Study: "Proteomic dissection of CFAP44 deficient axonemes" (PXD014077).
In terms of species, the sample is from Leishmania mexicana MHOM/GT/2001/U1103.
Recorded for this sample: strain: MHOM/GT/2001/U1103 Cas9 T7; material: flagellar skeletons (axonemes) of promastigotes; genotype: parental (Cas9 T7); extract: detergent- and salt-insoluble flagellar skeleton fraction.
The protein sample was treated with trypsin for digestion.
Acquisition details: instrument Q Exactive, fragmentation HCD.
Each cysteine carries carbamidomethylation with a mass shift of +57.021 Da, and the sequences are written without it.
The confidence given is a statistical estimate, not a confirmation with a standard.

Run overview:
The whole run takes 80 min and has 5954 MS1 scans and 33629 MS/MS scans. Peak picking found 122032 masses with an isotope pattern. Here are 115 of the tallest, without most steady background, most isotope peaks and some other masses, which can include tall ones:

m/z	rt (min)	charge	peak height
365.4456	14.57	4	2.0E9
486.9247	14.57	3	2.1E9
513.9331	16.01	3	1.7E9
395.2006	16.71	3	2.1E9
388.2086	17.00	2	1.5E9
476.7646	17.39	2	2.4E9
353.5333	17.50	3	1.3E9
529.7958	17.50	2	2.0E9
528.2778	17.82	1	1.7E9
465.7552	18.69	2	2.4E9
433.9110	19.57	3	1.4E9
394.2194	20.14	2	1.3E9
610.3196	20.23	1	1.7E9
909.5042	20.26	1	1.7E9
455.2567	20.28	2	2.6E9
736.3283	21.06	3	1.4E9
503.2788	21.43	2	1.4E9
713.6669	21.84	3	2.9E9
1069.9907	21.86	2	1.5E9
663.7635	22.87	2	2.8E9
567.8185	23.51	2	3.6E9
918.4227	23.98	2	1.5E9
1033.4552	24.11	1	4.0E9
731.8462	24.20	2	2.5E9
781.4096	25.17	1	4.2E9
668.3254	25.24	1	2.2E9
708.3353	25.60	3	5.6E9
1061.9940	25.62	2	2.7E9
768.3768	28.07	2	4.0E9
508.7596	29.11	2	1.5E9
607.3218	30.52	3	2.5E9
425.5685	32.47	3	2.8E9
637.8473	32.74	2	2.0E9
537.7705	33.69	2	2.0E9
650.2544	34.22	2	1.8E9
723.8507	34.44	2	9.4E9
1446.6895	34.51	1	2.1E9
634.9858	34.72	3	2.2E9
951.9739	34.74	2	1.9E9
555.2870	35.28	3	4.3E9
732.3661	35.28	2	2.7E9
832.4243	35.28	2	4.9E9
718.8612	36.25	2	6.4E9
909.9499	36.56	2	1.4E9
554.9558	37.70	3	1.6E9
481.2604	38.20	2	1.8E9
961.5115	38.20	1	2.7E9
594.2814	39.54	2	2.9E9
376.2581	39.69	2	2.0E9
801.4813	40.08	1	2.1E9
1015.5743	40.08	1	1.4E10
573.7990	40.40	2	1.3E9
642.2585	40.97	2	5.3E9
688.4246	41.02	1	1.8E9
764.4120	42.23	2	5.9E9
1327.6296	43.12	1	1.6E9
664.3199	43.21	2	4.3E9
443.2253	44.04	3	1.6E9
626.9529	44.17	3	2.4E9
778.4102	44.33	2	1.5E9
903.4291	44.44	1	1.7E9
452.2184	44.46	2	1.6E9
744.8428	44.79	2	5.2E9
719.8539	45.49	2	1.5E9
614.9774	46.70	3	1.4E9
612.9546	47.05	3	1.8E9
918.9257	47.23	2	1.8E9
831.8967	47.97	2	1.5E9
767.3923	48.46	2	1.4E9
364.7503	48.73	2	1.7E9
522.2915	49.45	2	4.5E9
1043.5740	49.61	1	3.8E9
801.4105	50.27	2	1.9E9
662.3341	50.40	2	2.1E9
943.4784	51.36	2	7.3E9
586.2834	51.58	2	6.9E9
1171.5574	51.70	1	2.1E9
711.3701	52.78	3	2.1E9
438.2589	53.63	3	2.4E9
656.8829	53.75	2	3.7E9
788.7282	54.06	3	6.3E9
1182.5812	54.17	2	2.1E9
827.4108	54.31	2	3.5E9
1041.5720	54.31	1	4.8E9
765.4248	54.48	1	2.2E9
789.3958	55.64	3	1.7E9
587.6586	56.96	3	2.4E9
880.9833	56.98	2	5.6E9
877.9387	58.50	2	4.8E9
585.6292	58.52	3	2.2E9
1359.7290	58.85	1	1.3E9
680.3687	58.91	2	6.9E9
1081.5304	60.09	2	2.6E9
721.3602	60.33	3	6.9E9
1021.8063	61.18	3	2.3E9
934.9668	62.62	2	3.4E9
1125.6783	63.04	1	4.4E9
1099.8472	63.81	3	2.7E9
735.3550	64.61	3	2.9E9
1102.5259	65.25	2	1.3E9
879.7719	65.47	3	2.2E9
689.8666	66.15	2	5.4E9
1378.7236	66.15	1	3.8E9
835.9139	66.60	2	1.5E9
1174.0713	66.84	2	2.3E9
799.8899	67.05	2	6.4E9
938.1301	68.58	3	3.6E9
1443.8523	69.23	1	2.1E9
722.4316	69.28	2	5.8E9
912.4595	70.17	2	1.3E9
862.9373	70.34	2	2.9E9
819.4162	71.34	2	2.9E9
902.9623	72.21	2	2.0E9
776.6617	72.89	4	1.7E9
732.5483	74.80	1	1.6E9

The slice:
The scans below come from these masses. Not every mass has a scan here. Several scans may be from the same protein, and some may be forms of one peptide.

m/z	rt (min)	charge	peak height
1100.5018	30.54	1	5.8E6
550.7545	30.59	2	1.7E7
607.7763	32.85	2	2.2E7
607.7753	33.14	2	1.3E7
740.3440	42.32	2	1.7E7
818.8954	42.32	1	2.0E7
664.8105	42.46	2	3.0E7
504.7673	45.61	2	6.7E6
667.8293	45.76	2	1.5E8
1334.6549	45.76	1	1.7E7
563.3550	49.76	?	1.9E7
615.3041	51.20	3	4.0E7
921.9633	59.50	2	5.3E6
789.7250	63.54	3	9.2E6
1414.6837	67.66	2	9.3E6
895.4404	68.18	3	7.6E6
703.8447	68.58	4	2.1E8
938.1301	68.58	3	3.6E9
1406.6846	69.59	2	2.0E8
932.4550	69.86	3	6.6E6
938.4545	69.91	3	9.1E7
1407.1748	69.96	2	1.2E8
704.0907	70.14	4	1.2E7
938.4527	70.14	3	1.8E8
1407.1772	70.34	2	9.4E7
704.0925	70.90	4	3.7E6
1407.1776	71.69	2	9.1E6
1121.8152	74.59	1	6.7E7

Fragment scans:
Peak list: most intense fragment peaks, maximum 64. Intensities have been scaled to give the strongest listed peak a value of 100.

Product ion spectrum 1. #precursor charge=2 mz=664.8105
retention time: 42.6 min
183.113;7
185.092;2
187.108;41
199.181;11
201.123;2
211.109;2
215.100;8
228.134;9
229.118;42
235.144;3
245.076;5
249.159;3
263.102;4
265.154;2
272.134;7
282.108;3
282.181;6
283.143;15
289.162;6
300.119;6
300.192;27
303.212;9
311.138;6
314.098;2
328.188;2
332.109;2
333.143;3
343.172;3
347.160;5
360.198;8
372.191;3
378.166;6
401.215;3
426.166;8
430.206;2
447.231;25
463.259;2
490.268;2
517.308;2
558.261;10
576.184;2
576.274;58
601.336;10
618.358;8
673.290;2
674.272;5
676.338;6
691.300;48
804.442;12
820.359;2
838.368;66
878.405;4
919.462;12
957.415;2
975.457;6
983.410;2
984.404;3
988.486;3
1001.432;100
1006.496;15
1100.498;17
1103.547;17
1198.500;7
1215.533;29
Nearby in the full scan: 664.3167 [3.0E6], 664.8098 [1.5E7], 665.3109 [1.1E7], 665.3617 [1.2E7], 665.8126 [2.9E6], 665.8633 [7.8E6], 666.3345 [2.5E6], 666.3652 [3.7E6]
Annotation: 289.162: y3 +GGR, 360.198: y4 +A, 447.231: y5 +S, 576.274: y6 +E, 691.300: y7 +D, 838.368: y8 +F, 1001.432: y9 +Y, 1100.498: y10 +V, 1215.533: y11 +N(+0.98), 229.118: b2 +IN(+0.98), 328.188: b3 +V, 272.134: y3-17, 343.172: y4-17, 430.206: y5-17, 558.261: y6-18, 673.290: y7-18, 674.272: y7-17, 820.359: y8-18, 984.404: y9-17, 1198.500: y11-17, 211.109: b2-18, 201.123: a2, 300.192: a3, 187.108: int N(+0.98)V-28, 215.100: int N(+0.98)V, 245.076: int DE, 263.102: int FD, 283.143: int YF-28, 311.138: int YF, 314.098: int DES-18, 332.109: int DES, 378.166: int N(+0.98)VY, 426.166: int YFD
Peptide call: IN(+0.98)VYFDESAGGR
Probability correct: 0.99
Not ruled out: none close
From: Tubulin beta chain (LMXM_32_0794, E9B3R4)

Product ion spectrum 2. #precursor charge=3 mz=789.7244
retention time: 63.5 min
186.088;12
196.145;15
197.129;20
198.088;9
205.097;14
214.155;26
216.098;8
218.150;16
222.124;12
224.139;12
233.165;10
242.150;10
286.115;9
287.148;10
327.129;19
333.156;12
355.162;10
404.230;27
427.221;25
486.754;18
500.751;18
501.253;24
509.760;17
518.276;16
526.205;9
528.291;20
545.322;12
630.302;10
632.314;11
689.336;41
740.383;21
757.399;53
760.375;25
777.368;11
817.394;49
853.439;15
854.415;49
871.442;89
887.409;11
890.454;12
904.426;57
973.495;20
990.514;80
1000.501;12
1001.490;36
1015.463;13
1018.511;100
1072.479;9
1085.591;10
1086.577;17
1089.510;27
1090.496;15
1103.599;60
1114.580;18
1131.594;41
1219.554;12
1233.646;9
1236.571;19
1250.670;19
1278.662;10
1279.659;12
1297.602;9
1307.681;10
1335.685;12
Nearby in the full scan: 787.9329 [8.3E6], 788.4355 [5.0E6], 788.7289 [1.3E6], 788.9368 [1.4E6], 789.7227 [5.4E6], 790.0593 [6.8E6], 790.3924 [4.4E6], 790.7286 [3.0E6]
Annotation: 218.150: y2 +AK, 404.230: y3 +W, 518.276: y4 +N, 632.314: y5 +N, 689.336: y6 +G, 760.375: y7 +A, 817.394: y8 +G, 904.426: y9 +S, 1089.510: y11 +GQ, 1236.571: y12 +F, 242.150: b2 +QL, 545.322: b4 +FR, 757.399: b6 +PD, 871.442: b7 +N, 1018.511: b8 +F, 509.760: b8(2+), 1131.594: b9 +I, 1278.662: b10 +F, 1335.685: b11 +G, 887.409: y9-17, 1015.463: y10-17, 1072.479: y11-17, 1219.554: y12-17, 224.139: b2-18, 528.291: b4-17, 853.439: b7-18, 854.415: b7-17, 427.221: b7-18(2+), 1000.501: b8-18, 1001.490: b8-17, 500.751: b8-18(2+), 214.155: a2, 990.514: a8, 1103.599: a9, 1250.670: a10, 1307.681: a11, 186.088: int GQ, 198.088: int QS-18, 205.097: int FG, 216.098: int QS, 286.115: int GNN, 327.129: int PDN, 333.156: int FGQ, 1279.659: b10 isotope
Peptide call: QLFRPDNFIFGQSGAGNNWAK
Probability correct: 0.99
Not ruled out: none close
From: Tubulin beta chain (LMXM_32_0794, E9B3R4)

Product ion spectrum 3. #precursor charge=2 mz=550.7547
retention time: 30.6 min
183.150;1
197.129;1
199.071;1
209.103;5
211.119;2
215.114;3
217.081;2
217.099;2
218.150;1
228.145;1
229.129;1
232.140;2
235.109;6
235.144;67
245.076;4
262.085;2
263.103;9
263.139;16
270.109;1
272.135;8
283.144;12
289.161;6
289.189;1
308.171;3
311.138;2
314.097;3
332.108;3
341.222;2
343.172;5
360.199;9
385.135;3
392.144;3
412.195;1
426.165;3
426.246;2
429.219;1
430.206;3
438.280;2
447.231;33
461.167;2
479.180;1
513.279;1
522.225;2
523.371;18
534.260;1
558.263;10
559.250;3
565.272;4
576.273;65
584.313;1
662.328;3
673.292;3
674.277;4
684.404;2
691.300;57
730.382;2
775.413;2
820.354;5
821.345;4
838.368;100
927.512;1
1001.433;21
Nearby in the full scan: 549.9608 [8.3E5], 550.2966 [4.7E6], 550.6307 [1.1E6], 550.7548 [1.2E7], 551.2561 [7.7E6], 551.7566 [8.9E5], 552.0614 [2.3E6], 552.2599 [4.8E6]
Compared with scan 1, this peptide measures about 228.11 Da lighter. The peaks in common include scan 1's y3, y4, y5, y6, y7, y8 and y9.
Annotation: 232.140: y2 +GR, 289.161: y3 +G, 360.199: y4 +A, 447.231: y5 +S, 576.273: y6 +E, 691.300: y7 +D, 838.368: y8 +F, 1001.433: y9 +Y, 263.139: b2 +VY, 215.114: y2-17, 272.135: y3-17, 343.172: y4-17, 429.219: y5-18, 430.206: y5-17, 558.263: y6-18, 559.250: y6-17, 673.292: y7-18, 674.277: y7-17, 820.354: y8-18, 821.345: y8-17, 235.144: a2, 199.071: int ES-18, 217.081: int ES, 235.109: int FD-28, 245.076: int DE, 263.103: int FD, 283.144: int YF-28, 311.138: int YF, 314.097: int DES-18, 332.108: int DES, 392.144: int FDE, 426.165: int YFD, 479.180: int FDES
Peptide call: VYFDESAGGR
Probability correct: 0.99
Not ruled out: none close
From: Tubulin beta chain (LMXM_32_0794, E9B3R4)

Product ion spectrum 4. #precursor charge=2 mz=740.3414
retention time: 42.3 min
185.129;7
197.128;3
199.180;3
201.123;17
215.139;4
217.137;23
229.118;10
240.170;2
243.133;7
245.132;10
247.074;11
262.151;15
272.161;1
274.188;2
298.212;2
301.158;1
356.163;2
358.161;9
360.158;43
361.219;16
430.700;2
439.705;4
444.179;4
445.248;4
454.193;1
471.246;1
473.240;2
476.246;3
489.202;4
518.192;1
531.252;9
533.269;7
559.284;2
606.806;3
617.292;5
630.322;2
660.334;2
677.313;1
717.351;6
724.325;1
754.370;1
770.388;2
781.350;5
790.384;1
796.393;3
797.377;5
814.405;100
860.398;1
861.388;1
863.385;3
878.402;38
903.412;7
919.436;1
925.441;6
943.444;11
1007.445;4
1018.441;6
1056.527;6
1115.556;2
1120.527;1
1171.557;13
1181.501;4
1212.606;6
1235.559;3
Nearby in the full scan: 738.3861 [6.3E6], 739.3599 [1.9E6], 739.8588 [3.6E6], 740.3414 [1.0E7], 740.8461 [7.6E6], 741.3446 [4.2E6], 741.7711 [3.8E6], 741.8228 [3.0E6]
Annotation: 274.188: y2 +VR, 361.219: y3 +S, 476.246: y4 +D, 724.325: y6 +TM(+15.99), 781.350: y7 +G, 878.402: y8 +P, 439.705: y8(2+), 1007.445: y9 +E, 1120.527: y10 +L, 1235.559: y11 +D, 245.132: b2 +LM, 360.158: b3 +D, 473.240: b4 +L, 559.284: y5-64, 660.334: y6-64, 717.351: y7-64, 814.405: y8-64, 860.398: y8-18, 430.700: y8-18(2+), 943.444: y9-64, 1056.527: y10-64, 1171.557: y11-64, 217.137: a2, 445.248: a4, 358.161: int DLE, 489.202: int MDLE, 518.192: int PGTM(+15.99)D
Peptide call: LMDLEPGTM(+15.99)DSVR
Probability correct: 0.99
Not ruled out: none close
From: Tubulin beta chain (LMXM_32_0794, E9B3R4)

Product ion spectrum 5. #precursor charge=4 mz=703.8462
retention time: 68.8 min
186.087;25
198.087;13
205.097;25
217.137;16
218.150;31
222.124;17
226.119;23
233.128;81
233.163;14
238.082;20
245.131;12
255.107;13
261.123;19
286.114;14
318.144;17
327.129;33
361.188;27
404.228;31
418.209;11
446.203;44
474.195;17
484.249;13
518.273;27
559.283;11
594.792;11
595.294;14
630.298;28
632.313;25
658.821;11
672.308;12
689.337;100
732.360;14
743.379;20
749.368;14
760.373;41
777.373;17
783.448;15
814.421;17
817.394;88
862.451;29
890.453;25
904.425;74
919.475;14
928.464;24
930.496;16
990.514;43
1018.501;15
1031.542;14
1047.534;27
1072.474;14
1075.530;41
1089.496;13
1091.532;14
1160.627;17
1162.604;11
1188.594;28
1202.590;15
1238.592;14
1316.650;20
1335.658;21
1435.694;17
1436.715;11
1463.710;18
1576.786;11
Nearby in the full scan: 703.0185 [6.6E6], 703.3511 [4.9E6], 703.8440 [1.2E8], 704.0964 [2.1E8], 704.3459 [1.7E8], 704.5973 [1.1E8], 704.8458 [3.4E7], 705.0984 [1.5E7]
Compared with scan 2, the neutral mass is about 445.20 Da heavier. Recurring here: that scan's y3, y4, y5, y6, y7, y8, y9 and y11. Moved by the same mass, divided by the ion's charge: scan 2's b4 to 990.514 (b9 here), b6 to 1202.590 (b11 here), b8 to 1463.710 (b13 here), b8(2+) to 732.360 (b13(2+) here), b9 to 1576.786 (b14 here).
Annotation: 218.150: y2 +AK, 404.228: y3 +W, 518.273: y4 +N, 632.313: y5 +N, 689.337: y6 +G, 760.373: y7 +A, 817.394: y8 +G, 904.425: y9 +S, 1089.496: y11 +GQ, 226.119: b3 +AGP, 446.203: b5 +YG, 990.514: b9, 1202.590: b11 +PD, 658.821: b12(2+) +N, 1463.710: b13 +F, 732.360: b13(2+), 1576.786: b14 +I, 672.308: y6-17, 1072.474: y11-17, 418.209: a5, 186.087: int GQ, 205.097: int FG, 233.128: int PY-28, 261.123: int PY, 286.114: int GNN, 318.144: int GPY, 327.129: int PDN, 474.195: int PDNF, 559.283: int PYGQL
Peptide call: AGPYGQLFRPDNFIFGQSGAGNNWAK
Probability correct: 0.98
Not ruled out: none close
From: Tubulin beta chain (LMXM_32_0794, E9B3R4)

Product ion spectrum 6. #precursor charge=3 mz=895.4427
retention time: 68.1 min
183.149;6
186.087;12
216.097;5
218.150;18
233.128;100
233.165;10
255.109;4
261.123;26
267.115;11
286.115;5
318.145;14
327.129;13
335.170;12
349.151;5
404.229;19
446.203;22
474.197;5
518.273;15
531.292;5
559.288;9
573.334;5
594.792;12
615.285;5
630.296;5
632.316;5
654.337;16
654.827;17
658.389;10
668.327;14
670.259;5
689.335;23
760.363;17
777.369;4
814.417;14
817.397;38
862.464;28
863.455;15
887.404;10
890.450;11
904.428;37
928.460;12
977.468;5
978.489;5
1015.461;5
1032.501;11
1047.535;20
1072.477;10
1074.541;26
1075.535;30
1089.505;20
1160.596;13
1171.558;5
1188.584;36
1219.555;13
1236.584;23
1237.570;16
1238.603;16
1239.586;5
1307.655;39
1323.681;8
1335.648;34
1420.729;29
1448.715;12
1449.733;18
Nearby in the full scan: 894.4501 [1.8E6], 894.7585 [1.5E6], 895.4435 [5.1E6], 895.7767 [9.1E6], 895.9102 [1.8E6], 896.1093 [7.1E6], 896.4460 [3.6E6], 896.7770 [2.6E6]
Compared with scan 5, the neutral mass is about 128.05 Da lighter. The peaks in common include scan 5's y2, y3, y4, y5, y6, y8, y9 and y11. Shifted by that mass, divided by the ion's charge: that scan's b5 to 318.145 (b3 here), b9 to 862.464 (b7 here), b11 to 1074.541 (b9 here), b12(2+) to 594.792 (b10(2+) here), b13 to 1335.648 (b11 here).
Annotation: 218.150: y2 +AK, 404.229: y3 +W, 518.273: y4 +N, 632.316: y5 +N, 689.335: y6 +G, 817.397: y8 +GA, 904.428: y9 +S, 1089.505: y11 +GQ, 1236.584: y12 +F, 261.123: b2 +PY, 318.145: b3 +G, 446.203: b4 +Q, 559.288: b5 +L, 862.464: b7 +FR, 1074.541: b9 +PD, 1188.584: b10 +N, 594.792: b10(2+), 1335.648: b11 +F, 668.327: b11(2+), 615.285: y5-17, 887.404: y9-17, 1015.461: y10-17, 1072.477: y11-17, 1219.555: y12-17, 1171.558: b10-17, 233.128: a2, 531.292: a5, 1307.655: a11, 186.087: int GQ, 216.097: int QS, 286.115: int GNN, 327.129: int PDN, 349.151: int YGQ, 474.197: int PDNF
Peptide call: PYGQLFRPDNFIFGQSGAGNNWAK
Probability correct: 0.99
Not ruled out: none close
From: Tubulin beta chain (LMXM_32_0794, E9B3R4)

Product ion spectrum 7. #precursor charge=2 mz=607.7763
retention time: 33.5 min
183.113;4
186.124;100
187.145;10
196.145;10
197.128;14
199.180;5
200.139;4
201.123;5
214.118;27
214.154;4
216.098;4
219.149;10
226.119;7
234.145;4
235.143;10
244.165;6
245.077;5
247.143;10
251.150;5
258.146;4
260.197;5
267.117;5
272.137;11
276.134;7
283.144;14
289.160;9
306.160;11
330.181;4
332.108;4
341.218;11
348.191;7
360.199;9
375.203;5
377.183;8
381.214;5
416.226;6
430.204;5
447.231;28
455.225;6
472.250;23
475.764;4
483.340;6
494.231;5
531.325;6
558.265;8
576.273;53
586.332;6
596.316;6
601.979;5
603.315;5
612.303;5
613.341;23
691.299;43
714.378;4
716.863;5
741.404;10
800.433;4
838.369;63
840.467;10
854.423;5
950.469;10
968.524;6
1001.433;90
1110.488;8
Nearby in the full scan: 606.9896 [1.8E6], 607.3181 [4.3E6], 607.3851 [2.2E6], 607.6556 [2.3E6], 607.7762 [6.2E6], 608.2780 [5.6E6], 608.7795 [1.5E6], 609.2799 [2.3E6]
Against scan 3, the neutral mass is about 114.04 Da heavier. Shared peaks include that scan's y3, y4, y5, y6, y7, y8 and y9. Shifted by that mass: that scan's b2 to 377.183 (b3 here).
Annotation: 289.160: y3 +GGR, 360.199: y4 +A, 447.231: y5 +S, 576.273: y6 +E, 691.299: y7 +D, 838.369: y8 +F, 1001.433: y9 +Y, 214.118: b2 +NV, 377.183: b3 +Y, 272.137: y3-17, 430.204: y5-17, 558.265: y6-18, 186.124: a2, 216.098: int SAG, 245.077: int DE, 332.108: int DES
Peptide call: NVYFDESAGGR
Probability correct: 0.99
Not ruled out: none close
From: Tubulin beta chain (LMXM_32_0794, E9B3R4)

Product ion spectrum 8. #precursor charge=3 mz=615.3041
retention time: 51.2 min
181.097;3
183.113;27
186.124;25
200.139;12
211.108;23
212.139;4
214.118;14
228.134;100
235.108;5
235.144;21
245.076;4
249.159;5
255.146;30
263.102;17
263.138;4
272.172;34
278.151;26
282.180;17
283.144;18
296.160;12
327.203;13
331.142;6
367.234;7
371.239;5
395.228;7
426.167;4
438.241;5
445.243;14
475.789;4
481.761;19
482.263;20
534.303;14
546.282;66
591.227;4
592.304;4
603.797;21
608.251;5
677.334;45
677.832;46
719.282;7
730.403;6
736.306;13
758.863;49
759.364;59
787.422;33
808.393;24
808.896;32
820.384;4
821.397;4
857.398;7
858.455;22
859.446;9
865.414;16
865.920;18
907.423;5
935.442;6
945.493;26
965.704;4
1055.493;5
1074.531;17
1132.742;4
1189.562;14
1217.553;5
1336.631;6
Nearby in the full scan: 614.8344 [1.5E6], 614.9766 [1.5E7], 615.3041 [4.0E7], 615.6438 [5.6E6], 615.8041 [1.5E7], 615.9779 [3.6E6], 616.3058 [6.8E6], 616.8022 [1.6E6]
Annotation: 272.172: y2 +PR, 371.239: y3 +V, 186.124: y3(2+), 534.303: y4 +Y, 438.241: y8(2+), 481.761: y9(2+) +S, 546.282: y10(2+) +E, 603.797: y11(2+) +D, 677.334: y12(2+) +F, 758.863: y13(2+) +Y, 808.393: y14(2+) +V, 865.414: y15(2+) +N, 228.134: b2 +IN, 327.203: b3 +V, 255.146: y2-17, 730.403: y6-17, 787.422: y7-17, 858.455: y8-17, 945.493: y9-17, 1074.531: y10-17, 1189.562: y11-17, 1336.631: y12-17, 211.108: b2-17, 200.139: a2, 214.118: int NV, 235.108: int FD-28, 235.144: int VY-28, 245.076: int DE, 263.102: int FD, 263.138: int VY, 426.167: int YFD, 482.263: y9(2+) isotope, 677.832: y12(2+) isotope, 759.364: y13(2+) isotope, 808.896: y14(2+) isotope, 865.920: y15(2+) isotope
Peptide call: INVYFDESAGGRYVPR with an M+1 precursor
Probability correct: 0.85
Not ruled out: other, 0.15
From: Tubulin beta chain (LMXM_32_0794, E9B3R4)

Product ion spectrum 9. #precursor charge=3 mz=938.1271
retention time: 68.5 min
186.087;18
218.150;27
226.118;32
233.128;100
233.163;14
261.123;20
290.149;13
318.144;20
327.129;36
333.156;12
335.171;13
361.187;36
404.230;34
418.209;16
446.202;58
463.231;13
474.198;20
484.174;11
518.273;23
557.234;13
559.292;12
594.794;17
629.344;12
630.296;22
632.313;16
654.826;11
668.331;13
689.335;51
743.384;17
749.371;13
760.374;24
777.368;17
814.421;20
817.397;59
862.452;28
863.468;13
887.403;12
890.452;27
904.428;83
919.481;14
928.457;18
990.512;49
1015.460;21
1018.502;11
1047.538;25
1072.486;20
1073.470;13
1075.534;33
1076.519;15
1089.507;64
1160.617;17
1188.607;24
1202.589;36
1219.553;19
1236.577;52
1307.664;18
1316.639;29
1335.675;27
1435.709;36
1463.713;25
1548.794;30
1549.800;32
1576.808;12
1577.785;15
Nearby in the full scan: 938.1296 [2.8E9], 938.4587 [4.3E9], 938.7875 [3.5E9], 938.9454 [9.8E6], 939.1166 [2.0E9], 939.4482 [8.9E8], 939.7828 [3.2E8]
The same neutral mass as scan 5, at another charge and at about the same time. Shared peaks include that scan's y3, y4, y5, y6, y7, y8, y9 and y11.
Annotation: 218.150: y2 +AK, 404.230: y3 +W, 518.273: y4 +N, 632.313: y5 +N, 689.335: y6 +G, 760.374: y7 +A, 817.397: y8 +G, 904.428: y9 +S, 1089.507: y11 +GQ, 1236.577: y12 +F, 226.118: b3 +AGP, 446.202: b5 +YG, 990.512: b9, 1202.589: b11 +PD, 1316.639: b12 +N, 1463.713: b13 +F, 1576.808: b14 +I, 887.403: y9-17, 1015.460: y10-17, 1072.486: y11-17, 1219.553: y12-17, 557.234: b6-17, 1018.502: b19-17(2+), 418.209: a5, 1435.709: a13, 1548.794: a14, 186.087: int GQ, 233.128: int PY-28, 261.123: int PY, 318.144: int GPY, 327.129: int PDN, 333.156: int FGQ, 474.198: int PDNF, 559.292: int PYGQL, 1549.800: a14 isotope
Peptide call: AGPYGQLFRPDNFIFGQSGAGNNWAK
Probability correct: 0.99
Not ruled out: none close
From: Tubulin beta chain (LMXM_32_0794, E9B3R4)

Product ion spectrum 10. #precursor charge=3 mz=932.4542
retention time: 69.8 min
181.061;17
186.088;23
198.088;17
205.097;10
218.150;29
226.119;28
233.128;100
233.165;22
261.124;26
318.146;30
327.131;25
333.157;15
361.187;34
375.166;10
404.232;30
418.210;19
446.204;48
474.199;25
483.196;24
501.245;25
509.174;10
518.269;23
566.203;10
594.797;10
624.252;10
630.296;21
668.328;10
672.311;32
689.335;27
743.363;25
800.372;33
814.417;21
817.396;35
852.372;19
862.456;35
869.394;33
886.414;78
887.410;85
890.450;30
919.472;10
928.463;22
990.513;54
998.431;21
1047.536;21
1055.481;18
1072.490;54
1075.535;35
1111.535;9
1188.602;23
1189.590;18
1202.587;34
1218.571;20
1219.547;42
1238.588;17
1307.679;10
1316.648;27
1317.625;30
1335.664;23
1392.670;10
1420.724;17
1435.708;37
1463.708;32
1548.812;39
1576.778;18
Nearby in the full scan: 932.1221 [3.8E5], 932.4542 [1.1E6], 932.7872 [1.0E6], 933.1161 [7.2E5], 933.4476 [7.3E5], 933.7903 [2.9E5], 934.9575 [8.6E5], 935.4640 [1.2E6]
Annotation: nothing assigned
Peptide call: no peptide assigned

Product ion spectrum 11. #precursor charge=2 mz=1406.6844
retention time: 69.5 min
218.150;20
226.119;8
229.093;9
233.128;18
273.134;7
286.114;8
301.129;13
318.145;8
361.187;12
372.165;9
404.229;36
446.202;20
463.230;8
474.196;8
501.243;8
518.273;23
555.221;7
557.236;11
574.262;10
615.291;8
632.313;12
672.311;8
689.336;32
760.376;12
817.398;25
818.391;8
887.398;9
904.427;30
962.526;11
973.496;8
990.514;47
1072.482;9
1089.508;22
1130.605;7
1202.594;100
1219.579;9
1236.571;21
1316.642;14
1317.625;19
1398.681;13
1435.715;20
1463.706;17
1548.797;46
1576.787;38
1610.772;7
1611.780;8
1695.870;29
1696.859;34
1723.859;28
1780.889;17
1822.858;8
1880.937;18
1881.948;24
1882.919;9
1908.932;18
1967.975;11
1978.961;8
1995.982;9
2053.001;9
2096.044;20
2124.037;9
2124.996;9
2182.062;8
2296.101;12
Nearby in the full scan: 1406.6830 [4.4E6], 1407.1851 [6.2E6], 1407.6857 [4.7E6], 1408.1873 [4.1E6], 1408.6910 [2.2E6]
Same neutral mass as scan 5, in a different charge state. Shared peaks include that scan's y3, y4, y5, y6, y7, y8, y9 and y11.
Annotation: 218.150: y2 +AK, 404.229: y3 +W, 518.273: y4 +N, 632.313: y5 +N, 689.336: y6 +G, 760.376: y7 +A, 817.398: y8 +G, 904.427: y9 +S, 1089.508: y11 +GQ, 1236.571: y12 +F, 1610.772: y15 +NFI, 1822.858: y17 +PD, 1978.961: y18 +R, 226.119: b3 +AGP, 446.202: b5 +YG, 574.262: b6 +Q, 990.514: b9 +LFR, 1202.594: b11 +PD, 1316.642: b12 +N, 1463.706: b13 +F, 1576.787: b14 +I, 1723.859: b15 +F, 1780.889: b16 +G, 1908.932: b17 +Q, 1995.982: b18 +S, 2053.001: b19 +G, 2124.037: b20 +A, 501.243: y4-17, 615.291: y5-17, 672.311: y6-17, 887.398: y9-17, 1072.482: y11-17, 557.236: b6-17, 973.496: b9-17, 962.526: a9, 1435.715: a13, 1548.797: a14, 1695.870: a15, 1880.937: a17, 1967.975: a18, 2096.044: a20, 229.093: int NN, 273.134: int NW-28, 286.114: int GNN, 301.129: int NW, 318.145: int GPY, 372.165: int NWA, 474.196: int PDNF, 1611.780: y15 isotope, 1696.859: a15 isotope, 1881.948: a17 isotope
Peptide call: AGPYGQLFRPDNFIFGQSGAGNNWAK
Probability correct: 0.99
Not ruled out: none close
From: Tubulin beta chain (LMXM_32_0794, E9B3R4)

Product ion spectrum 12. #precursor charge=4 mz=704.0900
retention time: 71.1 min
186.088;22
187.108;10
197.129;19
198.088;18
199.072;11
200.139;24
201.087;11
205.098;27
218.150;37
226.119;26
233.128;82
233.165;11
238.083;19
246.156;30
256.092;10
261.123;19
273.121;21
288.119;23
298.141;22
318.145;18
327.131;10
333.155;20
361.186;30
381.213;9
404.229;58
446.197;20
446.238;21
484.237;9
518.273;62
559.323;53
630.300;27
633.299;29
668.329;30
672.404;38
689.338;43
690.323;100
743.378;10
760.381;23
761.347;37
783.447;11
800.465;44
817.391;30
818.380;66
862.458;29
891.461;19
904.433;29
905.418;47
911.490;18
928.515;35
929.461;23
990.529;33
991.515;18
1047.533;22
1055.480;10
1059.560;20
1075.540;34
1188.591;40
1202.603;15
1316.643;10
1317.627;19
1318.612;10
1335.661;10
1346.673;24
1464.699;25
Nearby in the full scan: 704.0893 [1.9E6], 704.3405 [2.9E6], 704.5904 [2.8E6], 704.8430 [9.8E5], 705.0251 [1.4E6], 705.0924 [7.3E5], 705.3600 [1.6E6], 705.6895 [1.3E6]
Relative to scan 9, this peptide measures about 0.97 Da heavier. Shared peaks include that scan's b3, b5, b9, b11, b12, y2, y3 and y4. Shifted by that mass: scan 9's y5 to 633.299, y6 to 690.323, y8 to 818.380, y9 to 905.418.
Annotation: 218.150: y2 +AK, 404.229: y3 +W, 518.273: y4 +N, 633.299: y5 +N(+0.98), 690.323: y6 +G, 818.380: y8 +GA, 905.418: y9 +S, 226.119: b3 +AGP, 446.197: b5 +YG, 990.529: b9, 1202.603: b11 +PD, 1316.643: b12 +N, 200.139: y2-18, 817.391: b8-17, 186.088: int GAG, 273.121: int GQS, 318.145: int GPY, 327.131: int PDN, 333.155: int FGQ, 446.238: int GQLF
Peptide call: AGPYGQLFRPDNFIFGQSGAGN(+0.98)NWAK
Probability correct: 0.70
Not ruled out: AGPYGQLFRPDNFIFGQSGAGNN(+0.98)WAK, 0.15; AGPYGQLFRPDN(+0.98)FIFGQSGAGNNWAK, 0.10
Too few site-determining ions to place the modification firmly.
From: Tubulin beta chain (LMXM_32_0794, E9B3R4)

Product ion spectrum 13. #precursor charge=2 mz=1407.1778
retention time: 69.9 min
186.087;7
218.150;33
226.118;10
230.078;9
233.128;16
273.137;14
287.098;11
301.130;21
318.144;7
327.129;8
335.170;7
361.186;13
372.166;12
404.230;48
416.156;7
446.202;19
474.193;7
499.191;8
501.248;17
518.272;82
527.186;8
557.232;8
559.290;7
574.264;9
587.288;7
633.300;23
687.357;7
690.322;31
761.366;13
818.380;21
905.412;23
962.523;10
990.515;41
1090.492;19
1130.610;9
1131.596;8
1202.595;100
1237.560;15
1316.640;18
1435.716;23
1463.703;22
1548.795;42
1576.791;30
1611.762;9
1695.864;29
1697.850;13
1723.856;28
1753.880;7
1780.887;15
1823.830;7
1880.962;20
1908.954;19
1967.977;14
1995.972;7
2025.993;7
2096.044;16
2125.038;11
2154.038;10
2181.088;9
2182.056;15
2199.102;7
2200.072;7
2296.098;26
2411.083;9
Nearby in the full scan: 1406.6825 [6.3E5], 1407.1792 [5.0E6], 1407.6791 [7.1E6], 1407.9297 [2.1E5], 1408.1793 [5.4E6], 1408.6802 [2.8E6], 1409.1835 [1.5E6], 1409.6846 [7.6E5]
Compared with scan 9, the neutral mass is about 0.98 Da heavier. The peaks in common include that scan's b9, b11, b12, b13, b14, y2, y3 and y4. Shifted by that mass: scan 9's y5 to 633.300, y6 to 690.322, y7 to 761.366, y8 to 818.380, y9 to 905.412.
Annotation: 218.150: y2 +AK, 404.230: y3 +W, 518.272: y4 +N, 633.300: y5 +N(+0.98), 690.322: y6 +G, 761.366: y7 +A, 818.380: y8 +G, 905.412: y9 +S, 1090.492: y11 +GQ, 1237.560: y12 +F, 1611.762: y15 +NFI, 1823.830: y17 +PD, 226.118: b3 +AGP, 446.202: b5 +YG, 574.264: b6 +Q, 990.515: b9 +LFR, 1202.595: b11 +PD, 1316.640: b12 +N, 1463.703: b13 +F, 1576.791: b14 +I, 1723.856: b15 +F, 1780.887: b16 +G, 1908.954: b17 +Q, 1995.972: b18 +S, 2296.098: b22, 501.248: y4-17, 557.232: b6-17, 962.523: a9, 1435.716: a13, 1548.795: a14, 1695.864: a15, 1967.977: a18, 186.087: int GQ, 230.078: int DN, 273.137: int NW-28, 287.098: int GN(+0.98)N, 301.130: int NW, 318.144: int GPY, 327.129: int PDN, 372.166: int NWA, 416.156: int N(+0.98)NW, 559.290: int PYGQL
Peptide call: AGPYGQLFRPDNFIFGQSGAGN(+0.98)NWAK
Probability correct: 0.95
Not ruled out: none close
From: Tubulin beta chain (LMXM_32_0794, E9B3R4)

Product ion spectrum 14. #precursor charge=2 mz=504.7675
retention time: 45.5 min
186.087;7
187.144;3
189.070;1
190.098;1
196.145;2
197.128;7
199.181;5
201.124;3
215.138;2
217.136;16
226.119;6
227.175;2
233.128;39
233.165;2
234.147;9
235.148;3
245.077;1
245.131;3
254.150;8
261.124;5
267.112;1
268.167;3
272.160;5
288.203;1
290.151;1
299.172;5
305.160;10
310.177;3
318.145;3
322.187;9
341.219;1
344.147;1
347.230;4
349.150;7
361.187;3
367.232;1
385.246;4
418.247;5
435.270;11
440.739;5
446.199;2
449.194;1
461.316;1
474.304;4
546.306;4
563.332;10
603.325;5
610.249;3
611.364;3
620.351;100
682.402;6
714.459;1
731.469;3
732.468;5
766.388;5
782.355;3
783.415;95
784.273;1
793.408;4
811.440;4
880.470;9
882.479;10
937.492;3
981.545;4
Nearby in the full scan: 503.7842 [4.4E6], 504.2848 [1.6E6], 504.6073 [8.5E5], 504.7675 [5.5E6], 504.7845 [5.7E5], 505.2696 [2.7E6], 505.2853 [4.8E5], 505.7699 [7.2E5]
Annotation: 322.187: y2 +FR, 435.270: y3 +L, 563.332: y4 +Q, 620.351: y5 +G, 783.415: y6 +Y, 880.470: y7 +P, 440.739: y7(2+), 937.492: y8 +G, 226.119: b3 +AGP, 446.199: b5 +YG, 305.160: y2-17, 418.247: y3-17, 546.306: y4-17, 603.325: y5-17, 766.388: y6-17, 186.087: int GQ, 233.128: int PY-28, 261.124: int PY, 299.172: int GQL, 318.145: int GPY, 349.150: int YGQ
Peptide call: AGPYGQLFR
Probability correct: 0.99
Not ruled out: none close
From: Tubulin beta chain (LMXM_32_0794, E9B3R4)

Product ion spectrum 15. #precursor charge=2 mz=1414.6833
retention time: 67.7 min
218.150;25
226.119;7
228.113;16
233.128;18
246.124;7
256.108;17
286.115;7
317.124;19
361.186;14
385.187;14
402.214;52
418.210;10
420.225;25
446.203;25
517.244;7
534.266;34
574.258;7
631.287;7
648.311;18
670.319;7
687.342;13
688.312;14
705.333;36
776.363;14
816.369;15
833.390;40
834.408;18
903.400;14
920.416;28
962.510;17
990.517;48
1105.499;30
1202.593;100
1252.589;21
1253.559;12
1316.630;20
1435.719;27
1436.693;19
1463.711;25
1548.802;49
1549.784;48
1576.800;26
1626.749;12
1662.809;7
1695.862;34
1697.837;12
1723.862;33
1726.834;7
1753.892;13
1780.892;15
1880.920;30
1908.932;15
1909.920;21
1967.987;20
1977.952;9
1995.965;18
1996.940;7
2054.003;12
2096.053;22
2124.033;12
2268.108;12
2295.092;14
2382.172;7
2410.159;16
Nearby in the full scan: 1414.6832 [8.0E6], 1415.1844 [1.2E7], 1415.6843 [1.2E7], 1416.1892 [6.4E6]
Relative to scan 9, the neutral mass is about 15.99 Da heavier. Recurring here: that scan's b3, b5, b9, b11, b12, b13, b14 and y2. Shifted by that mass: scan 9's y3 to 420.225, y4 to 534.266, y5 to 648.311, y6 to 705.333, y7 to 776.363.
Annotation: 218.150: y2 +AK, 420.225: y3 +W(+15.99), 534.266: y4 +N, 648.311: y5 +N, 705.333: y6 +G, 776.363: y7 +A, 833.390: y8 +G, 920.416: y9 +S, 1105.499: y11 +GQ, 1252.589: y12 +F, 1626.749: y15 +NFI, 226.119: b3 +AGP, 446.203: b5 +YG, 574.258: b6 +Q, 687.342: b7 +L, 834.408: b8 +F, 990.517: b9 +R, 1202.593: b11 +PD, 1316.630: b12 +N, 1463.711: b13 +F, 1576.800: b14 +I, 1723.862: b15 +F, 1780.892: b16 +G, 1908.932: b17 +Q, 1995.965: b18 +S, 2124.033: b20 +GA, 2295.092: b22 +GN, 402.214: y3-18, 517.244: y4-17, 631.287: y5-17, 688.312: y6-17, 816.369: y8-17, 903.400: y9-17, 670.319: b7-17, 1977.952: b18-18, 418.210: a5, 1435.719: a13, 1548.802: a14, 1695.862: a15, 286.115: int GNN, 317.124: int NW(+15.99), 1909.920: b17 isotope
Peptide call: AGPYGQLFRPDNFIFGQSGAGNNW(+15.99)AK
Probability correct: 0.90
Not ruled out: none close
From: Tubulin beta chain (LMXM_32_0794, E9B3R4)

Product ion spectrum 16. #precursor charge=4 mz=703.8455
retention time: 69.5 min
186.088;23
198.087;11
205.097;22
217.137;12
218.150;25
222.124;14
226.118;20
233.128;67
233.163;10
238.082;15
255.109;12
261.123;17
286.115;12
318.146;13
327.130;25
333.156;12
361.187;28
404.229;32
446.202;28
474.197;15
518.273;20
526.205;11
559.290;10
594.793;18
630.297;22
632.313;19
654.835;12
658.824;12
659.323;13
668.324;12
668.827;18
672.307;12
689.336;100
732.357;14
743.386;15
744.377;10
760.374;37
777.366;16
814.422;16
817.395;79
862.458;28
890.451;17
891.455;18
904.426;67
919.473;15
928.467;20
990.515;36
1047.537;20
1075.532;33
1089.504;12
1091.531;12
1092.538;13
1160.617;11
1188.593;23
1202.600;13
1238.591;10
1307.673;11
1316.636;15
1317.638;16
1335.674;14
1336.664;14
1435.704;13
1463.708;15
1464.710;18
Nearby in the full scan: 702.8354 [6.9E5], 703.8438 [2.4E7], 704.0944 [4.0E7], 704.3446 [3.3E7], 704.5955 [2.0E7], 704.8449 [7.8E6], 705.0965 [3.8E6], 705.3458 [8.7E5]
Same neutral mass as scan 11, in a different charge state and at about the same time. Recurring here: scan 11's y3, y4, y5, y6, y7, y8, y9 and y11.
Annotation: 218.150: y2 +AK, 404.229: y3 +W, 518.273: y4 +N, 632.313: y5 +N, 689.336: y6 +G, 760.374: y7 +A, 817.395: y8 +G, 904.426: y9 +S, 1089.504: y11 +GQ, 226.118: b3 +AGP, 446.202: b5 +YG, 990.515: b9, 1202.600: b11 +PD, 1316.636: b12 +N, 658.824: b12(2+), 1463.708: b13 +F, 732.357: b13(2+), 672.307: y6-17, 1435.704: a13, 186.088: int GQ, 205.097: int FG, 233.128: int PY-28, 261.123: int PY, 286.115: int GNN, 318.146: int GPY, 327.130: int PDN, 333.156: int FGQ, 474.197: int PDNF, 559.290: int PYGQL, 659.323: b12(2+) isotope, 1317.638: b12 isotope, 1464.710: b13 isotope
Peptide call: AGPYGQLFRPDNFIFGQSGAGNNWAK
Probability correct: 0.98
Not ruled out: none close
From: Tubulin beta chain (LMXM_32_0794, E9B3R4)

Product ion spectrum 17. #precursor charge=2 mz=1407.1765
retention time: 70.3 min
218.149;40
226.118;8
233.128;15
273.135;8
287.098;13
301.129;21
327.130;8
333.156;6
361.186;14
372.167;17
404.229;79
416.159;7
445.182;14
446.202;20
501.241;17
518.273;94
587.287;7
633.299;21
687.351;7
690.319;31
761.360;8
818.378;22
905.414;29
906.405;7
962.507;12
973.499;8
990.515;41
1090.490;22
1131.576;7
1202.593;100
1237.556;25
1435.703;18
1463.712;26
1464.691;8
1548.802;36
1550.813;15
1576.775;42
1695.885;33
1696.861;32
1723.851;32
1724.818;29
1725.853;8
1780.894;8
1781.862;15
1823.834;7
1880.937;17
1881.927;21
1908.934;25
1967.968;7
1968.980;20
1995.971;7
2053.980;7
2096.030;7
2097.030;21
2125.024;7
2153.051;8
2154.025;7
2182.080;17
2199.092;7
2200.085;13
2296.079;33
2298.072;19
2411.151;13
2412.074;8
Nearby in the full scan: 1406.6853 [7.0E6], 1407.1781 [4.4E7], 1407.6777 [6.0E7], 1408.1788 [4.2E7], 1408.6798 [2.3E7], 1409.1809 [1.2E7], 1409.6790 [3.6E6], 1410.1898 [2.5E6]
Same precursor as scan 13 and at about the same time. Shared peaks include that scan's y5, y6, y7, y8, y9, y11, y12 and y17.
Annotation: 218.149: y2 +AK, 404.229: y3 +W, 518.273: y4 +N, 633.299: y5 +N(+0.98), 690.319: y6 +G, 761.360: y7 +A, 818.378: y8 +G, 905.414: y9 +S, 1090.490: y11 +GQ, 1237.556: y12 +F, 1823.834: y17, 226.118: b3 +AGP, 446.202: b5 +YG, 687.351: b7 +QL, 990.515: b9 +FR, 1202.593: b11 +PD, 1463.712: b13 +NF, 1576.775: b14 +I, 1723.851: b15 +F, 1780.894: b16 +G, 1908.934: b17 +Q, 1995.971: b18 +S, 2296.079: b22, 501.241: y4-17, 1435.703: a13, 1548.802: a14, 1880.937: a17, 1967.968: a18, 273.135: int NW-28, 287.098: int GN(+0.98)N, 301.129: int NW, 327.130: int PDN, 333.156: int FGQ, 372.167: int NWA, 416.159: int N(+0.98)NW, 1881.927: a17 isotope
Peptide call: AGPYGQLFRPDNFIFGQSGAGN(+0.98)NWAK
Probability correct: 0.98
Not ruled out: none close
From: Tubulin beta chain (LMXM_32_0794, E9B3R4)

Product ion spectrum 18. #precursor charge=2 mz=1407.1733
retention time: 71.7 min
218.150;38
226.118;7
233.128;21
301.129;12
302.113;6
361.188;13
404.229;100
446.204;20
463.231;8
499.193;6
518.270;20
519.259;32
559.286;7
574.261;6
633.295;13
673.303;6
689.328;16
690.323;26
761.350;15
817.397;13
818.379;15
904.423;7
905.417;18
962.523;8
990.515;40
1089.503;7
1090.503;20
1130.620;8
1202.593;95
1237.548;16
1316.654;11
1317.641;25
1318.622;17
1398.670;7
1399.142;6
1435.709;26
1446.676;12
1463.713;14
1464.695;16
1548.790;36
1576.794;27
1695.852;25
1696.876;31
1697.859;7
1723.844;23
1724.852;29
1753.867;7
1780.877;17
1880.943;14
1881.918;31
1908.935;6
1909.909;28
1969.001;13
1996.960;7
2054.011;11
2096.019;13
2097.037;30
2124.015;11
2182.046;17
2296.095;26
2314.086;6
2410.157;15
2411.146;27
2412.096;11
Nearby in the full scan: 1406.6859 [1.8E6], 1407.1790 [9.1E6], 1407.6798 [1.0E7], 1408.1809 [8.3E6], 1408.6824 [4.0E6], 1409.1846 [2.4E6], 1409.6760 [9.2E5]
The same precursor as scan 17. A modification may sit on another residue here, which would move the fragments between the two sites. Shared peaks include scan 17's y3, y5, y6, y7, y8, y9, y11 and y12.
Annotation: 218.150: y2 +AK, 404.229: y3 +W, 519.259: y4 +N(+0.98), 633.295: y5 +N, 690.323: y6 +G, 761.350: y7 +A, 818.379: y8 +G, 905.417: y9 +S, 1090.503: y11 +GQ, 1237.548: y12 +F, 226.118: b3 +AGP, 446.204: b5 +YG, 574.261: b6 +Q, 990.515: b9 +LFR, 1202.593: b11 +PD, 1316.654: b12 +N, 1463.713: b13 +F, 1576.794: b14 +I, 1723.844: b15 +F, 1780.877: b16 +G, 1908.935: b17 +Q, 2124.015: b20 +SGA, 2410.157: b23 +GNN(+0.98), 673.303: y6-17, 817.397: b8-17, 1446.676: b13-17, 962.523: a9, 1435.709: a13, 1548.790: a14, 1880.943: a17, 1398.670: prec-17(2+), 302.113: int N(+0.98)W, 559.286: int PYGQL, 1724.852: b15 isotope, 2411.146: b23 isotope
Peptide call: AGPYGQLFRPDNFIFGQSGAGNN(+0.98)WAK
Probability correct: 0.80
Not ruled out: AGPYGQLFRPDNFIFGQSGAGN(+0.98)NWAK, 0.20
Too few site-determining ions to place the modification firmly.
From: Tubulin beta chain (LMXM_32_0794, E9B3R4)

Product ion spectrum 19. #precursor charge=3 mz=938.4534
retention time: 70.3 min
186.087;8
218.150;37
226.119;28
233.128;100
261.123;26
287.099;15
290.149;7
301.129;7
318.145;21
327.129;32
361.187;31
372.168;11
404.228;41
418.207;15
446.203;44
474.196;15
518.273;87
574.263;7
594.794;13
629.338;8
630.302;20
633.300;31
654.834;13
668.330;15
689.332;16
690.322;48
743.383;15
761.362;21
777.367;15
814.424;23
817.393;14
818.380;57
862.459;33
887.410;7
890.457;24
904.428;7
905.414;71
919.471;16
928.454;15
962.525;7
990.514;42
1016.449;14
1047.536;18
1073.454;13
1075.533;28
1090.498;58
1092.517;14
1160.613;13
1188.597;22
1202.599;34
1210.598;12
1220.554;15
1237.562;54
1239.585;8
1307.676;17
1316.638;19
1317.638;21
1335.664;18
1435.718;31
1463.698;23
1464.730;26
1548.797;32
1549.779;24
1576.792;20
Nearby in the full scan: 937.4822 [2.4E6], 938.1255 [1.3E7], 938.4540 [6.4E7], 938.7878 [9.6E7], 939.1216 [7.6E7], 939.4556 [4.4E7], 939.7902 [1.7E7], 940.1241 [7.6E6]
The same neutral mass as scan 17, at another charge and at about the same time. Shared peaks include scan 17's y4, y5, y6, y7, y8, y9, y11 and y12.
Annotation: 218.150: y2 +AK, 404.228: y3 +W, 518.273: y4 +N, 633.300: y5 +N(+0.98), 690.322: y6 +G, 761.362: y7 +A, 818.380: y8 +G, 905.414: y9 +S, 1090.498: y11 +GQ, 1237.562: y12 +F, 226.119: b3 +AGP, 446.203: b5 +YG, 574.263: b6 +Q, 990.514: b9 +LFR, 1202.599: b11 +PD, 1316.638: b12 +N, 1463.698: b13 +F, 1576.792: b14 +I, 1016.449: y10-17, 817.393: b8-17, 418.207: a5, 962.525: a9, 1435.718: a13, 1548.797: a14, 186.087: int GQ, 233.128: int PY-28, 261.123: int PY, 287.099: int GN(+0.98)N, 301.129: int NW, 318.145: int GPY, 327.129: int PDN, 372.168: int NWA, 474.196: int PDNF, 1317.638: b12 isotope
Peptide call: AGPYGQLFRPDNFIFGQSGAGN(+0.98)NWAK
Probability correct: 0.90
Not ruled out: AGPYGQLFRPDNFIFGQSGAGNN(+0.98)WAK, 0.10
Too few site-determining ions to place the modification firmly.
From: Tubulin beta chain (LMXM_32_0794, E9B3R4)

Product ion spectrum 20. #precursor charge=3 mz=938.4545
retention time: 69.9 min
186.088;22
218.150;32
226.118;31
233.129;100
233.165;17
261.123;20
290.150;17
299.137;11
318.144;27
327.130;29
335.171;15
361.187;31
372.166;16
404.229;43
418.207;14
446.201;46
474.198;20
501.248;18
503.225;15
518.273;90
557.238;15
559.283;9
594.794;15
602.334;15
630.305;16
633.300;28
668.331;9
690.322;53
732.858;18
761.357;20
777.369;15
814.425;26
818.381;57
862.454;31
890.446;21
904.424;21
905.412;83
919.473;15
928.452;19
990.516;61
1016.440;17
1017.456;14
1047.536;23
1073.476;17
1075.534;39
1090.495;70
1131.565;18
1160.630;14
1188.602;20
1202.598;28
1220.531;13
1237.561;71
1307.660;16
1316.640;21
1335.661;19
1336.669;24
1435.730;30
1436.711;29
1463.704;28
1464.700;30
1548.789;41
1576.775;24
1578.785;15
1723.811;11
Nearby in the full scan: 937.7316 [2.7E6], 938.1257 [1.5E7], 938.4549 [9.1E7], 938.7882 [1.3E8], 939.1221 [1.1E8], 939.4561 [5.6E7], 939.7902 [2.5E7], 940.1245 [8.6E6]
The same neutral mass as scan 13, at another charge and at about the same time. Recurring here: scan 13's y4, y5, y6, y7, y8, y9, y11 and y12.
Annotation: 218.150: y2 +AK, 404.229: y3 +W, 518.273: y4 +N, 633.300: y5 +N(+0.98), 690.322: y6 +G, 761.357: y7 +A, 818.381: y8 +G, 905.412: y9 +S, 1090.495: y11 +GQ, 1237.561: y12 +F, 226.118: b3 +AGP, 446.201: b5 +YG, 990.516: b9, 1202.598: b11 +PD, 1316.640: b12 +N, 1463.704: b13 +F, 501.248: y4-17, 1016.440: y10-17, 1073.476: y11-17, 1220.531: y12-17, 557.238: b6-17, 418.207: a5, 186.088: int GQ, 233.129: int PY-28, 261.123: int PY, 318.144: int GPY, 327.130: int PDN, 372.166: int NWA, 474.198: int PDNF, 1464.700: b13 isotope
Peptide call: AGPYGQLFRPDNFIFGQSGAGN(+0.98)NWAK
Probability correct: 0.95
Not ruled out: none close
From: Tubulin beta chain (LMXM_32_0794, E9B3R4)

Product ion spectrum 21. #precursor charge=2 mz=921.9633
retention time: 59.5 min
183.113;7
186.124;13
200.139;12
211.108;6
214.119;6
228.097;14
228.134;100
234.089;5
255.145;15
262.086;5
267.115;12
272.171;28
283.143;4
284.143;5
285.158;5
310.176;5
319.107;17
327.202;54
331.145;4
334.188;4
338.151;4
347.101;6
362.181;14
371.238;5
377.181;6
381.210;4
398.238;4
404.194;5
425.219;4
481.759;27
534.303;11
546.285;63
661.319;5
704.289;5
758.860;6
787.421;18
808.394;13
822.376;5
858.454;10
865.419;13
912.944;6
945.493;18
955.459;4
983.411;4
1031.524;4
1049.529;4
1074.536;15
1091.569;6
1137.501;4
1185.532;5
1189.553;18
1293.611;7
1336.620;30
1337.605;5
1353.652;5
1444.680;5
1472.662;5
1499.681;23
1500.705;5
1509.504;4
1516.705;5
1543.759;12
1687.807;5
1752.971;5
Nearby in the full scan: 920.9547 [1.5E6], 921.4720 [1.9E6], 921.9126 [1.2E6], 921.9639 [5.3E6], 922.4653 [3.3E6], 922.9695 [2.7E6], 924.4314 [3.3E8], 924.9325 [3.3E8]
Annotation: 272.171: y2 +PR, 371.238: y3 +V, 534.303: y4 +Y, 481.759: y9(2+), 1091.569: y10 +E, 546.285: y10(2+), 1353.652: y12 +FD, 1516.705: y13 +Y, 758.860: y13(2+), 808.394: y14(2+) +V, 865.419: y15(2+) +N, 228.134: b2 +IN, 327.202: b3 +V, 1472.662: b13, 255.145: y2-17, 787.421: y7-17, 858.454: y8-17, 945.493: y9-17, 1074.536: y10-17, 1189.553: y11-17, 1336.620: y12-17, 1499.681: y13-17, 211.108: b2-17, 310.176: b3-17, 200.139: a2, 1444.680: a13, 912.944: prec-18(2+), 186.124: int NV-28, 214.119: int NV, 377.181: int NVY
Peptide call: INVYFDESAGGRYVPR
Probability correct: 0.99
Not ruled out: none close
From: Tubulin beta chain (LMXM_32_0794, E9B3R4)

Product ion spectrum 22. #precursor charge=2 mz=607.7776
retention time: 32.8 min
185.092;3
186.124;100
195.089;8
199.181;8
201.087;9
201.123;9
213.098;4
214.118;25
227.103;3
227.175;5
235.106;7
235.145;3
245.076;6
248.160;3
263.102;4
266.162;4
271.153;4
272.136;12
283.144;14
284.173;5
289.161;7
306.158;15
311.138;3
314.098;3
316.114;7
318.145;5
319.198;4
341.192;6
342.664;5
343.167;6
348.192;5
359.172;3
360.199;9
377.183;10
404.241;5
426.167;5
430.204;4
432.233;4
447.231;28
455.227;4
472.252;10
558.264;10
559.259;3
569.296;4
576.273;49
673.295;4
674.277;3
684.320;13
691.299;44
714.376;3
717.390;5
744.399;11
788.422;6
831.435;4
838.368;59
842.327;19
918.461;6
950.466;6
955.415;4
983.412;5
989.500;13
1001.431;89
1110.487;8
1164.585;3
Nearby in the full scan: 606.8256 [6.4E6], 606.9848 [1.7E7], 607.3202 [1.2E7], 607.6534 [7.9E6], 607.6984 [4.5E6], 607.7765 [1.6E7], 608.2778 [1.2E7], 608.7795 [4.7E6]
Same precursor as scan 7. Shared peaks include that scan's b3, y3, y4, y5, y6, y7, y8 and y9.
Annotation: 289.161: y3 +GGR, 360.199: y4 +A, 447.231: y5 +S, 576.273: y6 +E, 691.299: y7 +D, 838.368: y8 +F, 1001.431: y9 +Y, 214.118: b2 +NV, 377.183: b3 +Y, 983.412: b9, 271.153: y3-18, 272.136: y3-17, 430.204: y5-17, 558.264: y6-18, 673.295: y7-18, 674.277: y7-17, 359.172: b3-18, 186.124: a2, 955.415: a9, 235.106: int FD-28, 245.076: int DE, 263.102: int FD, 283.144: int YF-28, 311.138: int YF, 426.167: int YFD
Peptide call: NVYFDESAGGR
Probability correct: 0.99
Not ruled out: none close
From: Tubulin beta chain (LMXM_32_0794, E9B3R4)

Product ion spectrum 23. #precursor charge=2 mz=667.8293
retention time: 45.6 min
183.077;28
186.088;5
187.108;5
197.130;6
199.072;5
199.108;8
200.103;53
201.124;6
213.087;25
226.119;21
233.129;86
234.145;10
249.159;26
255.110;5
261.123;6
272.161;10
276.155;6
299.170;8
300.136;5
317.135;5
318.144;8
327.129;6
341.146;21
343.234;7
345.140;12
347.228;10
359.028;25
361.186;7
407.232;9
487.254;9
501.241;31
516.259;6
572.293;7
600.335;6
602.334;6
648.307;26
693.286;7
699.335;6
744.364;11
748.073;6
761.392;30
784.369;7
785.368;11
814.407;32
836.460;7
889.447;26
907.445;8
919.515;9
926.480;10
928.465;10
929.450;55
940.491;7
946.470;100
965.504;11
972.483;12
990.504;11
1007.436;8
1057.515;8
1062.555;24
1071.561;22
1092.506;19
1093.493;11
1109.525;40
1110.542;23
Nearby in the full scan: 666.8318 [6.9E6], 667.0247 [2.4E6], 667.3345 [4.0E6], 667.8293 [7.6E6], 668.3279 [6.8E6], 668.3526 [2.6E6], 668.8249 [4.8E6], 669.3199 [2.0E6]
Relative to scan 14, this peptide measures about 326.12 Da heavier. Recurring here: scan 14's b3. Moved by the same mass: that scan's y2 to 648.307 (y5 here), y3 to 761.392 (y6 here), y4 to 889.447 (y7 here), y5 to 946.470 (y8 here), y6 to 1109.525 (y9 here).
Annotation: 345.140: y3 +PDN, 501.241: y4 +R, 648.307: y5 +F, 761.392: y6 +L, 889.447: y7 +Q, 946.470: y8 +G, 1109.525: y9 +Y, 226.119: b3 +AGP, 990.504: b9, 327.129: y3-18, 744.364: y6-17, 928.465: y8-18, 929.450: y8-17, 1092.506: y9-17, 487.254: b9-17(2+), 299.170: int GQL, 318.144: int GPY
Peptide call: AGPYGQLFRPDN
Probability correct: 0.99
Not ruled out: none close
From: Tubulin beta chain (LMXM_32_0794, E9B3R4)

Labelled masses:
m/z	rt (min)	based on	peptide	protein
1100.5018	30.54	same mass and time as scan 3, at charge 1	VYFDESAGGR	Tubulin beta chain (E9B3R4)
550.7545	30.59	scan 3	VYFDESAGGR	Tubulin beta chain (E9B3R4)
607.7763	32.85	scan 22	NVYFDESAGGR	Tubulin beta chain (E9B3R4)
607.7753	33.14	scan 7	NVYFDESAGGR	Tubulin beta chain (E9B3R4)
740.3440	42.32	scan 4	LMDLEPGTM(+15.99)DSVR	Tubulin beta chain (E9B3R4)
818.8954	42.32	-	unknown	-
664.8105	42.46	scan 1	IN(+0.98)VYFDESAGGR	Tubulin beta chain (E9B3R4)
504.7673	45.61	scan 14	AGPYGQLFR	Tubulin beta chain (E9B3R4)
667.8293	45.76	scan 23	AGPYGQLFRPDN	Tubulin beta chain (E9B3R4)
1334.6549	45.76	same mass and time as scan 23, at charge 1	AGPYGQLFRPDN	Tubulin beta chain (E9B3R4)
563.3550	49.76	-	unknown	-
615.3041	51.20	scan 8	INVYFDESAGGRYVPR with an M+1 precursor	Tubulin beta chain (E9B3R4)
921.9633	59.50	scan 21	INVYFDESAGGRYVPR	Tubulin beta chain (E9B3R4)
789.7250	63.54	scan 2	QLFRPDNFIFGQSGAGNNWAK	Tubulin beta chain (E9B3R4)
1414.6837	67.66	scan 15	AGPYGQLFRPDNFIFGQSGAGNNW(+15.99)AK	Tubulin beta chain (E9B3R4)
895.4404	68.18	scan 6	PYGQLFRPDNFIFGQSGAGNNWAK	Tubulin beta chain (E9B3R4)
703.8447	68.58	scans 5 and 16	AGPYGQLFRPDNFIFGQSGAGNNWAK	Tubulin beta chain (E9B3R4)
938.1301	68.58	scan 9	AGPYGQLFRPDNFIFGQSGAGNNWAK	Tubulin beta chain (E9B3R4)
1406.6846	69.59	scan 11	AGPYGQLFRPDNFIFGQSGAGNNWAK	Tubulin beta chain (E9B3R4)
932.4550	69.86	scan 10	unknown	-
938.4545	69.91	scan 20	AGPYGQLFRPDNFIFGQSGAGN(+0.98)NWAK	Tubulin beta chain (E9B3R4)
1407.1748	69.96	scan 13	AGPYGQLFRPDNFIFGQSGAGN(+0.98)NWAK	Tubulin beta chain (E9B3R4)
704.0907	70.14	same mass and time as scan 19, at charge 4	AGPYGQLFRPDNFIFGQSGAGN(+0.98)NWAK (site uncertain)	Tubulin beta chain (E9B3R4)
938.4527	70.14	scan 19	AGPYGQLFRPDNFIFGQSGAGN(+0.98)NWAK (site uncertain)	Tubulin beta chain (E9B3R4)
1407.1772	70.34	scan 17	AGPYGQLFRPDNFIFGQSGAGN(+0.98)NWAK	Tubulin beta chain (E9B3R4)
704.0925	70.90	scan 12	AGPYGQLFRPDNFIFGQSGAGN(+0.98)NWAK (site uncertain)	Tubulin beta chain (E9B3R4)
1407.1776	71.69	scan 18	AGPYGQLFRPDNFIFGQSGAGNN(+0.98)WAK (site uncertain)	Tubulin beta chain (E9B3R4)
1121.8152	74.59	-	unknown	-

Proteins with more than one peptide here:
- Scans 1, 2, 3, 4, 5, 6, 7, 8, 9, 11, 12, 13, 14, 15, 16, 17, 18, 19, 20, 21, 22 and 23: 10 peptides of Tubulin beta chain (LMXM_32_0794, E9B3R4). These scans cover residues 97-112 and 115-153 of its 493 residues.